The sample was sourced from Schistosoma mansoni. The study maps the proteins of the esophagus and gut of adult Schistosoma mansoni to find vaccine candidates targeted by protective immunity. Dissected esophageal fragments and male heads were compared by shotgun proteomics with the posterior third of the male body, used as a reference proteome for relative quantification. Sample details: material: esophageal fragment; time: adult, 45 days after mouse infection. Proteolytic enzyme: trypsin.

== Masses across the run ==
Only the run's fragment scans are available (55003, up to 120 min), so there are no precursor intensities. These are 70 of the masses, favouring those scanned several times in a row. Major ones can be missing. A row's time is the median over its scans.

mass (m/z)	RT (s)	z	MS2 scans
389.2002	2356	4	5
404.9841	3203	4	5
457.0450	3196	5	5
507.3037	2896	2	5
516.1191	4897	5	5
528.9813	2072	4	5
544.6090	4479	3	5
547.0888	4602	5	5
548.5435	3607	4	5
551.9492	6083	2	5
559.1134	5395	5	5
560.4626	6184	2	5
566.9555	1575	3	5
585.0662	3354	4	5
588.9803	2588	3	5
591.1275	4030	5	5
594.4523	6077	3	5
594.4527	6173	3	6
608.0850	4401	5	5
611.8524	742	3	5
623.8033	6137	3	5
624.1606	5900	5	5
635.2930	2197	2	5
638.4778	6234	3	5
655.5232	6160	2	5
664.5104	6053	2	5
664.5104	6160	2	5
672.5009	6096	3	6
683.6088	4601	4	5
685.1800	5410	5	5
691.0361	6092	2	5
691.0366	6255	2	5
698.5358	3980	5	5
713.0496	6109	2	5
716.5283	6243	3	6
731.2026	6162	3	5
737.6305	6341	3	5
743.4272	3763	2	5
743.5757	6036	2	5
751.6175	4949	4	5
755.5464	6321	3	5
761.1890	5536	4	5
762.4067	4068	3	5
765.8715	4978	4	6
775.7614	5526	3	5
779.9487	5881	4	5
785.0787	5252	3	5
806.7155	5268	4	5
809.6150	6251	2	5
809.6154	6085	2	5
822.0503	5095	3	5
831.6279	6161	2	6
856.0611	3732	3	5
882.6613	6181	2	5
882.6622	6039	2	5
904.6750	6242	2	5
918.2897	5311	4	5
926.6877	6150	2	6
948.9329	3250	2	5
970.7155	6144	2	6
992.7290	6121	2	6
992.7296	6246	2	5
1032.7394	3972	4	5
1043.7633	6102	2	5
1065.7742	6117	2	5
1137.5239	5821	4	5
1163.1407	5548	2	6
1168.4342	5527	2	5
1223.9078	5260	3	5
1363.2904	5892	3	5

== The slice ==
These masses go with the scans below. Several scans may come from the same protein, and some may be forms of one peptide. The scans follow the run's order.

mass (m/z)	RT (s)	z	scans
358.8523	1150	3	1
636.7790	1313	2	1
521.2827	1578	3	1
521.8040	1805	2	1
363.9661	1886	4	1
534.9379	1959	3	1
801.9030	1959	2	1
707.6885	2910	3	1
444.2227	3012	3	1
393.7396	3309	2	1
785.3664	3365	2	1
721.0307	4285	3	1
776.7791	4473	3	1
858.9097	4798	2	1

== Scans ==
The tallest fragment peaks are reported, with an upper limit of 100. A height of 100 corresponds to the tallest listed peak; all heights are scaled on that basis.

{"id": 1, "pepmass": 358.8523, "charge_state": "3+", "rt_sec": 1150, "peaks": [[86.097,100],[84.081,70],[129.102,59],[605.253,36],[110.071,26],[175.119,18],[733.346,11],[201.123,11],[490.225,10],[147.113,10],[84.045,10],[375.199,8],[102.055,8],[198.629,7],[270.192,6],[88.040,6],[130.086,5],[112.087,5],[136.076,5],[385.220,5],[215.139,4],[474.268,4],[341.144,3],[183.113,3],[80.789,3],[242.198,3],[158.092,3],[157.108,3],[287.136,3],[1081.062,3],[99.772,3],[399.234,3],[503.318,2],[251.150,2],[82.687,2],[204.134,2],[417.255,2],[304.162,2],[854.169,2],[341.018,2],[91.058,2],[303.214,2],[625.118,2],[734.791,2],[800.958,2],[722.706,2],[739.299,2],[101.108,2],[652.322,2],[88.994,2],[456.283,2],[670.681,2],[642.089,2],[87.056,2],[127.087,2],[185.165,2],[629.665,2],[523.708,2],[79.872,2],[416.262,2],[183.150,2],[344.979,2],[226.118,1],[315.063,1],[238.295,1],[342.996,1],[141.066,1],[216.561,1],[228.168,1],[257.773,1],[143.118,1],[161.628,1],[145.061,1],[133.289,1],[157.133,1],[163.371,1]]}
Ions assigned: y_1 +R = 175.12, y_2 +E = 304.16, y_3 +A = 375.20, y_4 +D = 490.23, y_5 +D = 605.25, y_6 +K = 733.35, y_1-H2O = 157.11, y_1-NH3 = 158.09, y_2-NH3 = 287.14, a_2 = 215.14, immonium E-H2O = 84.05, immonium K-NH3 = 84.08, immonium L/I = 86.10, immonium D = 88.04, immonium K = 101.11, immonium E = 102.06, immonium R-NH3 = 112.09
Candidate: IEVKDDAER (high, 99%)

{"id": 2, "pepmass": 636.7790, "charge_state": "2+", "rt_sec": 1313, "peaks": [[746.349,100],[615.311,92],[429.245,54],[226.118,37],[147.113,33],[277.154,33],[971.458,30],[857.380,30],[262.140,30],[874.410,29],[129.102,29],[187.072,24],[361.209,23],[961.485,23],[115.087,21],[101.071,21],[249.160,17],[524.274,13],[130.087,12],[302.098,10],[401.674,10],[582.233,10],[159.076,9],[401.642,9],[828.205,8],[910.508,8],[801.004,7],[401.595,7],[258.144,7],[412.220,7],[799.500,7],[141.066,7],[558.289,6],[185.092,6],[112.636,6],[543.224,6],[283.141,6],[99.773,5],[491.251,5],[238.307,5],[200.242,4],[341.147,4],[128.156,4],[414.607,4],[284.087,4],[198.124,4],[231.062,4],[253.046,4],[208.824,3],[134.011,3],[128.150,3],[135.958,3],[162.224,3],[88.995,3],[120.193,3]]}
Ions assigned: y_1 +K = 147.11, y_4 +GPQ = 429.25, y_5 +E = 558.29, y_6 +G = 615.31, y_7 +M = 746.35, y_8 +Q = 874.41, y_9 +P = 971.46, b_2 +AD = 187.07, b_3 +D = 302.10, y_1-H2O = 129.10, y_1-NH3 = 130.09, y_2-NH3 = 258.14, y_4-NH3 = 412.22, y_8-NH3 = 857.38, b_3-H2O = 284.09, a_2 = 159.08, PQ-CO internal = 198.12, PQ internal = 226.12, DD internal = 231.06, GPQ internal = 283.14, DPQ internal = 341.15, PQMGE internal = 543.22, immonium Q = 101.07
Candidate: ADDPQMGEGPQK (high, 99%)

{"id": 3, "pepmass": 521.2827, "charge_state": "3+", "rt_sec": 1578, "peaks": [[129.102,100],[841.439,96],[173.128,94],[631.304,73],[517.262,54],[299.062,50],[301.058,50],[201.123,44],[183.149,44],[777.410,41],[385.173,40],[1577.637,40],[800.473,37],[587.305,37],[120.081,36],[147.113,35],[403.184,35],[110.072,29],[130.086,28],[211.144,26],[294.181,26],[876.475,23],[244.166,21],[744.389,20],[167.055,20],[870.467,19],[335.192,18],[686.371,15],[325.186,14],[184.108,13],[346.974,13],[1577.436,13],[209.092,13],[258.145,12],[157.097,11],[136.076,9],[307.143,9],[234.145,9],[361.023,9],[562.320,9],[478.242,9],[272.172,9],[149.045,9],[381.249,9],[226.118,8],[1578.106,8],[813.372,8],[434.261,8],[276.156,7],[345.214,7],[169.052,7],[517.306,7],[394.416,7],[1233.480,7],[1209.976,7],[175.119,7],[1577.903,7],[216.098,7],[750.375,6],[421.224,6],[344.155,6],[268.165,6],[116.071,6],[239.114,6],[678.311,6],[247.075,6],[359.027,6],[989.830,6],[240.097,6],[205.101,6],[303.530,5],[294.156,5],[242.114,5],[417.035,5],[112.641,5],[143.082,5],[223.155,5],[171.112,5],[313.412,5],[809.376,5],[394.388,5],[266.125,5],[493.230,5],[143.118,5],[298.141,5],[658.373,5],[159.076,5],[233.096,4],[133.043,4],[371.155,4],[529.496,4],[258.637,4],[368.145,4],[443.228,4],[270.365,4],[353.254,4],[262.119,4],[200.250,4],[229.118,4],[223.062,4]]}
Ions assigned: y_1 +K = 147.11, y_2 +S = 234.15, y_3 +T = 335.19, y_4 +V = 434.26, y_5 +Q = 562.32, y_7 +SQ = 777.41, y_8 +V = 876.48, b_2 +HQ = 266.13, b_3 +H = 403.18, b_4++ +I = 258.64, b_5 +A = 587.31, b_5++ = 294.16, b_6 +V = 686.37, y_1-H2O = 129.10, y_1-NH3 = 130.09, b_3-H2O = 385.17, a_6 = 658.37, SQQ internal = 344.16, VSQQ internal = 443.23, immonium H = 110.07
Candidate: HQHIAVVSQQVTSK (fairly high, 90%)

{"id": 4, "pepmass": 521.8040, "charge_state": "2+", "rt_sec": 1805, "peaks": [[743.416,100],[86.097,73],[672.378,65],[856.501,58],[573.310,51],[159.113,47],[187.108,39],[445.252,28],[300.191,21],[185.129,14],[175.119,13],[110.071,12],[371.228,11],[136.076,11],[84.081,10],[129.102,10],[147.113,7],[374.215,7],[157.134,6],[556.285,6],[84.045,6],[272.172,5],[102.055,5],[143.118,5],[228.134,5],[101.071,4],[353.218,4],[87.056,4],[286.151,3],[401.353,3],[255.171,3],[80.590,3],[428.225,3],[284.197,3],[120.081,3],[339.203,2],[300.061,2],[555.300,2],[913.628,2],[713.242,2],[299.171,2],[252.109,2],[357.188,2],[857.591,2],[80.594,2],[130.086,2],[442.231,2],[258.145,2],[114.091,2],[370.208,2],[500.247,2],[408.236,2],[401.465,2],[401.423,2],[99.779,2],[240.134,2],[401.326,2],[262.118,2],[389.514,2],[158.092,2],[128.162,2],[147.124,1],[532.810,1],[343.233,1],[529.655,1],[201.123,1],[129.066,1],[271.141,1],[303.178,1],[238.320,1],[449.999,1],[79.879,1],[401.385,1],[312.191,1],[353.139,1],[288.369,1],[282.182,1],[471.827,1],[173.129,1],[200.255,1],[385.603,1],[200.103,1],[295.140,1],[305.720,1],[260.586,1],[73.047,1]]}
Ions assigned: y_1 +R = 175.12, y_2 +Q = 303.18, y_3 +A = 374.22, y_4 +A = 445.25, y_5 +Q = 573.31, y_6 +V = 672.38, y_7 +A = 743.42, y_8 +I = 856.50, b_2 +SV = 187.11, b_3 +I = 300.19, b_4 +A = 371.23, y_1-NH3 = 158.09, y_2-NH3 = 286.15, y_3-NH3 = 357.19, y_4-NH3 = 428.23, y_5-NH3 = 556.29, b_3-H2O = 282.18, b_4-H2O = 353.22, a_2 = 159.11, a_4 = 343.23, IA-CO internal = 157.13, IA internal = 185.13, QA internal = 200.10, VQ internal = 228.13, QAA internal = 271.14, VIA internal = 284.20, AVQ internal = 299.17, AVQA internal = 370.21, immonium Q-NH3 = 84.05, immonium L/I = 86.10, immonium Q = 101.07
Candidate: SVIAVQAAQR (high, 99%)

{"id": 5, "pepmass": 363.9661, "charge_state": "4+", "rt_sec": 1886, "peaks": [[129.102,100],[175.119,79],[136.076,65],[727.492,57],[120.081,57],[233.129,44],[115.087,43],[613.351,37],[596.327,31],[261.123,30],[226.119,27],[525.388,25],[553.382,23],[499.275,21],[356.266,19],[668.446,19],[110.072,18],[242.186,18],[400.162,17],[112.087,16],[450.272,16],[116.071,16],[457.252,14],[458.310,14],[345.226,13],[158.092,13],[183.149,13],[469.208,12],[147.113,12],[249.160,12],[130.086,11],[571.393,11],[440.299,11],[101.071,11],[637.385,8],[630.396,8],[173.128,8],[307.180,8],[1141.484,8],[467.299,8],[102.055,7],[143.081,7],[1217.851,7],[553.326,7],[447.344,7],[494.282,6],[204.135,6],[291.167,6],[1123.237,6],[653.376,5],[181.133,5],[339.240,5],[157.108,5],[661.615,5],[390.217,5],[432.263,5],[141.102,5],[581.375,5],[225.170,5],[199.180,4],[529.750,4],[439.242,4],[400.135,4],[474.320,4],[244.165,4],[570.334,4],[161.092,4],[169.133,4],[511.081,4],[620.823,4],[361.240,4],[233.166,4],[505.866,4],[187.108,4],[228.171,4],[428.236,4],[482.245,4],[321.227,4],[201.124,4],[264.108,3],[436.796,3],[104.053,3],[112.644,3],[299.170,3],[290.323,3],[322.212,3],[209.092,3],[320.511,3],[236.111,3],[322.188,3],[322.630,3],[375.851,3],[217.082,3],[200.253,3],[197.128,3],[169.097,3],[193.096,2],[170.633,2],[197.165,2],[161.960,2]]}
Ions assigned: y_1 +R = 175.12, y_5 = 613.35, y_5++ = 307.18, b_2 +KL = 242.19, b_3 +P = 339.24, b_4 +Q = 467.30, y_1-H2O = 157.11, y_1-NH3 = 158.09, y_3-NH3 = 428.24, y_4-NH3 = 499.28, y_5-NH3 = 596.33, b_3-H2O = 321.23, b_3-NH3 = 322.21, b_4-NH3 = 450.27, PANR internal = 439.24, immonium Q = 101.07, immonium R-NH3 = 112.09, immonium Y = 136.08
Candidate: KLPQPYLPANRR (fairly high, 90%)

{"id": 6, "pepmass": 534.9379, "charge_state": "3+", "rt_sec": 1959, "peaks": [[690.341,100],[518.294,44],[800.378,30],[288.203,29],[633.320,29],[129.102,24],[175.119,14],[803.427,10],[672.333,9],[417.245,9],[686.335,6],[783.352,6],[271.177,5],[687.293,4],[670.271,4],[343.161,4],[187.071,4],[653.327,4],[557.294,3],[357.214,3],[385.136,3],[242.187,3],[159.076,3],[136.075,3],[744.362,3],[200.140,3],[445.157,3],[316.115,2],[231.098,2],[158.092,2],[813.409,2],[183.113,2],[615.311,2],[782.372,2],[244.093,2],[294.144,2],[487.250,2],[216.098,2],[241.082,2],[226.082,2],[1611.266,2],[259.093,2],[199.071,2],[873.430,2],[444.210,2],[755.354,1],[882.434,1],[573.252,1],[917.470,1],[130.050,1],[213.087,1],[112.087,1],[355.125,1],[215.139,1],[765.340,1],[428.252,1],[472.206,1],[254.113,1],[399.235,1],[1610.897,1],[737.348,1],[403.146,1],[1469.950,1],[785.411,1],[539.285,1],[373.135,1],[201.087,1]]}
Ions assigned: y_1 +R = 175.12, y_2 +I = 288.20, y_3 +E = 417.25, y_4 +T = 518.29, y_5 +D = 633.32, y_6 +G = 690.34, y_7 +L = 803.43, y_8 +N = 917.47, b_2 +IK = 242.19, b_3 +D = 357.21, b_4 +A = 428.25, b_5 +E = 557.29, b_6 +E = 686.34, b_7 +N = 800.38, y_1-NH3 = 158.09, y_2-NH3 = 271.18, y_3-H2O = 399.24, y_5-H2O = 615.31, y_6-H2O = 672.33, y_7-H2O = 785.41, b_5-H2O = 539.29, b_7-H2O = 782.37, b_7-NH3 = 783.35, DA-CO internal = 159.08, DA internal = 187.07, AE internal = 201.09, TE-H2O internal = 213.09, EN-CO internal = 216.10, EN-H2O internal = 226.08, TE internal = 231.10, EE-H2O internal = 241.08, EN internal = 244.09, EE internal = 259.09, DAE internal = 316.12, EEN-H2O internal = 355.13, EEN internal = 373.14, GDTE internal = 403.15, KDAE internal = 444.21, DAEE internal = 445.16, immonium R-NH3 = 112.09
Candidate: IKDAEENLGDTEIR (fairly high, 95%)

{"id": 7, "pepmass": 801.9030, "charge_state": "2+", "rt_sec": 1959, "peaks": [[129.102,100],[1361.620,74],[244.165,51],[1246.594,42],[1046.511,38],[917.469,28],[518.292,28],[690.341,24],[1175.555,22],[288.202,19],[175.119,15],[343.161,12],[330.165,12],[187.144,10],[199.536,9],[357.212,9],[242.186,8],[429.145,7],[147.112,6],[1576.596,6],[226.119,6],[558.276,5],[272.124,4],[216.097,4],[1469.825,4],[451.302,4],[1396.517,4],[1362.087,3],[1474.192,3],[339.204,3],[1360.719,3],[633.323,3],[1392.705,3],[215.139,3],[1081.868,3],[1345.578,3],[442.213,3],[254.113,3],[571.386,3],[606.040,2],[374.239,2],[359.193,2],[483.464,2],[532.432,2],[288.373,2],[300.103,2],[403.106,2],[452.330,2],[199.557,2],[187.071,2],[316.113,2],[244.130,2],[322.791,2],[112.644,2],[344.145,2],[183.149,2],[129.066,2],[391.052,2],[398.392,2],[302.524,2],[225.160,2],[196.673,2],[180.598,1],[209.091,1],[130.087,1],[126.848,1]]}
Same neutral mass as scan 6, in a different charge state and at about the same time. The peaks in common include that scan's b_2, b_3, y_1, y_2, y_4, y_5, y_6 and y_8.
Ions assigned: y_1 +R = 175.12, y_2 +I = 288.20, y_4 +TE = 518.29, y_5 +D = 633.32, y_6 +G = 690.34, y_8 +NL = 917.47, y_9 +E = 1046.51, y_10 +E = 1175.56, y_11 +A = 1246.59, y_12 +D = 1361.62, b_2 +IK = 242.19, b_3 +D = 357.21, b_2-NH3 = 225.16, b_3-H2O = 339.20, DA internal = 187.07, KD internal = 244.13, DAE internal = 316.11
Candidate: IKDAEENLGDTEIR (high, 99%)

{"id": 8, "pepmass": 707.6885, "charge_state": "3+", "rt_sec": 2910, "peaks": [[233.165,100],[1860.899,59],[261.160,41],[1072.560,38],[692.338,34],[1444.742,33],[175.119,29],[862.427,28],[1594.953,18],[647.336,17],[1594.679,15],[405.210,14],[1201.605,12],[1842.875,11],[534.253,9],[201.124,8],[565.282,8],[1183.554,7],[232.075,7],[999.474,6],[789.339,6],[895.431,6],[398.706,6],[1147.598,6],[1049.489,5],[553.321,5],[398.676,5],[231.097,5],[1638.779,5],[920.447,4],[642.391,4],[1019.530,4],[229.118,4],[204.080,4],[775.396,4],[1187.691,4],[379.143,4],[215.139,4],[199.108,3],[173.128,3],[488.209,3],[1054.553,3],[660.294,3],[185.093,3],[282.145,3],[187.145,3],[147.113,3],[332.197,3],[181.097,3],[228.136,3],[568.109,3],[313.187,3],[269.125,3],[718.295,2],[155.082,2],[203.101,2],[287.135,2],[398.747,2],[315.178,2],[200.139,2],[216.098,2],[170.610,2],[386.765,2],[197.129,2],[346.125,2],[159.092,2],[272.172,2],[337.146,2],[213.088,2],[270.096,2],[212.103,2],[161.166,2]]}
Ions assigned: y_1 +R = 175.12, y_3 +TE = 405.21, y_4 +E = 534.25, y_5 +L = 647.34, y_6 +Q = 775.40, y_7 +S = 862.43, y_9 +PL = 1072.56, y_10 +E = 1201.61, y_12 +SR = 1444.74, y_15++ +TED = 895.43, y_16 +A = 1860.90, b_2 +FL = 261.16, b_3 +A = 332.20, b_8 = 920.45, b_9 +E = 1049.49, y_2-NH3 = 287.14, y_9-H2O = 1054.55, y_16-H2O = 1842.88, a_2 = 233.17, LS-CO internal = 173.13, LS internal = 201.12, TE-CO internal = 203.10, TE-H2O internal = 213.09, SQ internal = 216.10, TE internal = 231.10, TED internal = 346.13, EDSR internal = 488.21
Candidate: FLATEDSREPLSQLETER (high, 99%)

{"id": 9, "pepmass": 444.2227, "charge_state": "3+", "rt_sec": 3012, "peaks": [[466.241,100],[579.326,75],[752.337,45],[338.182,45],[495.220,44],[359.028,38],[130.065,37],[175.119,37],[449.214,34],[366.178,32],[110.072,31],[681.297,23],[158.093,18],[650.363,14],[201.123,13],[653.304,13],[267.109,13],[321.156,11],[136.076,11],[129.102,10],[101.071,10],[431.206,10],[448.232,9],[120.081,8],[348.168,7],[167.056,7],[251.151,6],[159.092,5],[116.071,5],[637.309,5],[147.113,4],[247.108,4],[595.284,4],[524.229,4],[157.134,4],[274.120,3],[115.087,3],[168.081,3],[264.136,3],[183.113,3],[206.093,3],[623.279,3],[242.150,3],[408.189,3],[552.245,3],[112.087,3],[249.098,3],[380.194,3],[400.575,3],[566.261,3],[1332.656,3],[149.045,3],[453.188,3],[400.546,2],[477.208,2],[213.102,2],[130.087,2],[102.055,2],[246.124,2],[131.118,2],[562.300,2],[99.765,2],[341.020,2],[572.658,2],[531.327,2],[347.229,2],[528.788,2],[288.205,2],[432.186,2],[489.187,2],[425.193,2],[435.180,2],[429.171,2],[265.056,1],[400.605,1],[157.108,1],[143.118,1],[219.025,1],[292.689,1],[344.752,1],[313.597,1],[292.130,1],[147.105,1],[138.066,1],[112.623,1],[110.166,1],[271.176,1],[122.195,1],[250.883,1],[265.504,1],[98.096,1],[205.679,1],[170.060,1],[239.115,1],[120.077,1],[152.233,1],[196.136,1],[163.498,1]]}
Ions assigned: y_1 +R = 175.12, y_2 +Y = 338.18, y_3 +Q = 466.24, y_4 +L = 579.33, y_5 +A = 650.36, b_3 +DLH = 366.18, b_4 +E = 495.22, b_5 +W = 681.30, b_6 +A = 752.34, y_1-H2O = 157.11, y_1-NH3 = 158.09, y_2-NH3 = 321.16, y_3-H2O = 448.23, y_3-NH3 = 449.21, y_4-NH3 = 562.30, b_3-H2O = 348.17, b_4-H2O = 477.21, a_2 = 201.12, a_5 = 653.30, HE-CO internal = 239.12, LQ internal = 242.15, HE-H2O internal = 249.10, LH internal = 251.15, QY-CO internal = 264.14, HE internal = 267.11, QY internal = 292.13, LHE internal = 380.19, HEW-H2O internal = 435.18, HEW internal = 453.19, HEWA internal = 524.23, immonium Q = 101.07, immonium E = 102.06, immonium H = 110.07, immonium R-NH3 = 112.09, immonium Y = 136.08, immonium W = 159.09
Candidate: DLHEWALQYR (high, 99%)

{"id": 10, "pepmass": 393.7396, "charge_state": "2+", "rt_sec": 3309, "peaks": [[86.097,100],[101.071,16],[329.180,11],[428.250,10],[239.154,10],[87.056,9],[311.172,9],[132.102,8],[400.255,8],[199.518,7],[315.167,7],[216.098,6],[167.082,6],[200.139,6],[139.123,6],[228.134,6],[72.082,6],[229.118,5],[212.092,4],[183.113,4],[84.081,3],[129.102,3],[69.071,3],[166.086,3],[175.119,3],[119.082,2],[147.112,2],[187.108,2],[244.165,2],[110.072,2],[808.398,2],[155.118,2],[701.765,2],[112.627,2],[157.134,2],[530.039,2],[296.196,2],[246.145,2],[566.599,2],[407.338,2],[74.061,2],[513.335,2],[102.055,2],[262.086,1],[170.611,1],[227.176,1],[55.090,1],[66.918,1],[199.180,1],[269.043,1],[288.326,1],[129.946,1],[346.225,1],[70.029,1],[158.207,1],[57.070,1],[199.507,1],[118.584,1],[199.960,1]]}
Ions assigned: y_1 +I = 132.10, y_2 +N = 246.15, b_3 +LSQ = 329.18, b_4 +V = 428.25, y_2-H2O = 228.13, y_2-NH3 = 229.12, b_2-H2O = 183.11, b_3-H2O = 311.17, a_4 = 400.26, SQ internal = 216.10, SQV internal = 315.17, immonium V = 72.08, immonium L/I = 86.10, immonium N = 87.06, immonium Q = 101.07
Candidate: LSQVINI (medium, 75%); else ISQVINL (very low, 15%)
The sequence fits with Ile and with Leu.

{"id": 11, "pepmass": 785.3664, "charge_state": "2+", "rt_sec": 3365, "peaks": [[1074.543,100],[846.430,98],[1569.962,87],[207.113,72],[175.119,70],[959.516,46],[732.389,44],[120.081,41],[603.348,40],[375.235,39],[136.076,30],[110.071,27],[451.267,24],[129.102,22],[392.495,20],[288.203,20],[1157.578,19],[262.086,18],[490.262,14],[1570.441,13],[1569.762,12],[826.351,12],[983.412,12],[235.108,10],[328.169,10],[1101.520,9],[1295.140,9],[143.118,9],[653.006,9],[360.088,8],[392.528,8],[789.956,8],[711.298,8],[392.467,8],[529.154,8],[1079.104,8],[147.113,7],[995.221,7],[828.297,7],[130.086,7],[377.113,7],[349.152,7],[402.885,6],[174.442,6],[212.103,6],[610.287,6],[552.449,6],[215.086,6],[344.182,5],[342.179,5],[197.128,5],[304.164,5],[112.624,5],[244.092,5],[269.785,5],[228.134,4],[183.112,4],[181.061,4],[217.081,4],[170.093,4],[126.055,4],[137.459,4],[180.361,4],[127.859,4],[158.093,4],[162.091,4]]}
Ions assigned: y_1 +R = 175.12, y_2 +I = 288.20, y_3 +S = 375.24, y_4 +D = 490.26, y_5 +L = 603.35, y_6 +E = 732.39, y_7 +N = 846.43, y_8 +L = 959.52, y_9 +D = 1074.54, b_2 +SF = 235.11, b_3 +N = 349.15, y_1-NH3 = 158.09, y_10-CH4SO = 1157.58, a_2 = 207.11, LN internal = 228.13, NE internal = 244.09, NM(ox) internal = 262.09, NM(ox)D internal = 377.11, immonium F = 120.08
Candidate: SFNM(ox)DLNELDSIR (high, 99%)

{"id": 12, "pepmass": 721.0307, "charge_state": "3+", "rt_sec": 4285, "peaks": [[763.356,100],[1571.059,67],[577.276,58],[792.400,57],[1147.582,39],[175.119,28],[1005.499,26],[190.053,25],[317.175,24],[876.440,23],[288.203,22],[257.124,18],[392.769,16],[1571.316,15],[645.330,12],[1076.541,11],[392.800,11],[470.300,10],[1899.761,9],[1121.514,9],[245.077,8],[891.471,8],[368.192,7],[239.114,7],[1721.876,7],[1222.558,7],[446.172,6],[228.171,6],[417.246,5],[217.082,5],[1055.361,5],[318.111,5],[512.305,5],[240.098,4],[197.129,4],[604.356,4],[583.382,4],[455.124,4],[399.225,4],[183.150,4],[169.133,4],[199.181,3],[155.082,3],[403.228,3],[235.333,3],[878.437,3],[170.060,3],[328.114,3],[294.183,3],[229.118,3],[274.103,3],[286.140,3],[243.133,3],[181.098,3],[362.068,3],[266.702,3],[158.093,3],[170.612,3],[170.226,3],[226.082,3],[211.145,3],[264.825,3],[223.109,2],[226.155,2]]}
Ions assigned: y_1 +R = 175.12, y_2 +L = 288.20, y_3 +E = 417.25, y_4 +C(cam) = 577.28, y_5 +W = 763.36, y_6 +L = 876.44, b_2 +VK = 228.17, b_4 +EI = 470.30, b_5 +I = 583.38, y_1-NH3 = 158.09, b_2-NH3 = 211.15
Candidate: VKEIILDETDELWC(cam)ELR (high, 99%)

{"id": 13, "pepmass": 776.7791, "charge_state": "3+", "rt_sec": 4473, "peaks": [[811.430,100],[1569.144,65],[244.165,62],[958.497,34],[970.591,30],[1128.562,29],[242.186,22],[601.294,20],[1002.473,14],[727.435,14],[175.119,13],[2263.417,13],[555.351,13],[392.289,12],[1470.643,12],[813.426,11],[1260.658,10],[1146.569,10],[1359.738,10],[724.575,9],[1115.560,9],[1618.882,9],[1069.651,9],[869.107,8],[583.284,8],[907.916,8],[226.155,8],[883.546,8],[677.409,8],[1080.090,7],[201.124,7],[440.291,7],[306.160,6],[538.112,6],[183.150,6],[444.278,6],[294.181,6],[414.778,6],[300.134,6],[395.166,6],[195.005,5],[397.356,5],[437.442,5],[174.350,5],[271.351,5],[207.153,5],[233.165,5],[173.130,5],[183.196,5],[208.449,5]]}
Ions assigned: y_2 +PK = 244.17, y_5 +PTI = 555.35, y_8 +SIK = 883.55, y_9 +S = 970.59, y_10 +V = 1069.65, b_5 = 601.29, b_7 +PL = 811.43, b_8 +F = 958.50, b_10 +TS = 1146.57, y_2-H2O = 226.16, y_4-H2O = 440.29, y_13-NH3++ = 677.41, b_5-H2O = 583.28, b_10-H2O = 1128.56, IS-CO internal = 173.13, IS internal = 201.12, IK internal = 242.19
Candidate: (ac)-SRDISPLFTSLVSSIKPTIPK (fairly high, 90%)

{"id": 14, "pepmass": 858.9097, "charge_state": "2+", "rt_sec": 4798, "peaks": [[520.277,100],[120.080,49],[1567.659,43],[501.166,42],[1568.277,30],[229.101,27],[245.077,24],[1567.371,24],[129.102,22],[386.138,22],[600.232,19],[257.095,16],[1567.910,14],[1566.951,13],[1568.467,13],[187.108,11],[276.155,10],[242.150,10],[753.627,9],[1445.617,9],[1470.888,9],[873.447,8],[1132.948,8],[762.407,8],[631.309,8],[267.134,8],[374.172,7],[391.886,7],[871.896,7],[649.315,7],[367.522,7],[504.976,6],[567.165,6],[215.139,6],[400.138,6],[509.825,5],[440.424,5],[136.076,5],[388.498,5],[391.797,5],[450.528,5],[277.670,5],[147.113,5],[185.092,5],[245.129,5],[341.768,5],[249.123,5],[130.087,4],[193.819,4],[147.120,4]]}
Ions assigned: y_1 +K = 147.11, y_2 +E = 276.16, y_4 +PF = 520.28, y_5 +E = 649.32, y_6 +L = 762.41, b_2 +C(pyrocam)I = 257.10, b_3 +E = 386.14, b_4 +D = 501.17, b_5 +V = 600.23, y_1-H2O = 129.10, y_1-NH3 = 130.09, y_5-H2O = 631.31, a_2 = 229.10, LQ internal = 242.15, ED internal = 245.08, PF internal = 245.13, EPF internal = 374.17, immonium F = 120.08
Candidate: C(pyrocam)IEDVNLQLEPFEK (medium, 75%)

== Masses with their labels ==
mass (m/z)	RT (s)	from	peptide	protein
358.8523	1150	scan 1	IEVKDDAER	Clathrin light chain (A0A3Q0KCU0)
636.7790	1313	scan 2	ADDPQMGEGPQK	Putative syntaxin binding protein-1,2,3 (A0A3Q0KLU6)
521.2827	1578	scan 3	HQHIAVVSQQVTSK	Putative syntaxin binding protein-1,2,3 (A0A3Q0KLU6)
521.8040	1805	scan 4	SVIAVQAAQR	Calcium uniporter protein (A0A3Q0KH70)
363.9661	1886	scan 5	KLPQPYLPANRR	Putative syntaxin binding protein-1,2,3 (A0A3Q0KLU6)
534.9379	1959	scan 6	IKDAEENLGDTEIR	26S proteasome non-ATPase regulatory subunit 6 (G4VGE8)
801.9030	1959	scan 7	IKDAEENLGDTEIR	26S proteasome non-ATPase regulatory subunit 6 (G4VGE8)
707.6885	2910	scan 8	FLATEDSREPLSQLETER	Septin-7.1 (S5YE26)
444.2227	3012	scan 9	DLHEWALQYR	Clathrin light chain (A0A3Q0KCU0)
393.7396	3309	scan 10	LSQVINI (I or L uncertain)	26S proteasome non-ATPase regulatory subunit 6 (G4VGE8)
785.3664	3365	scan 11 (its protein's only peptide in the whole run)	SFNM(ox)DLNELDSIR	CHCH domain-containing protein (A0A5K4F9B2) (rests on one peptide)
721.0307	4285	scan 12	VKEIILDETDELWC(cam)ELR	Putative syntaxin binding protein-1,2,3 (A0A3Q0KLU6)
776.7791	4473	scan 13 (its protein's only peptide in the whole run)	(ac)-SRDISPLFTSLVSSIKPTIPK	t-SNARE coiled-coil homology domain-containing protein (A0A5K4F088) (rests on one peptide)
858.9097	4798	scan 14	C(pyrocam)IEDVNLQLEPFEK (uncertain)	Calcium uniporter protein (A0A3Q0KH70), if the peptide is right

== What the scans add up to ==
- Scans 1 and 9: 2 peptides of Clathrin light chain (A0A3Q0KCU0). These scans cover residues 59-67 and 80-89 of its 189 residues.
- Scans 2, 3, 5 and 12: 4 peptides of Putative syntaxin binding protein-1,2,3 (A0A3Q0KLU6). These scans cover residues 210-221, 272-302 and 460-471 of its 622 residues.
- Scans 6, 7 and 10: 2 peptides of 26S proteasome non-ATPase regulatory subunit 6 (G4VGE8). These scans cover residues 90-103 and 385-391 of its 391 residues.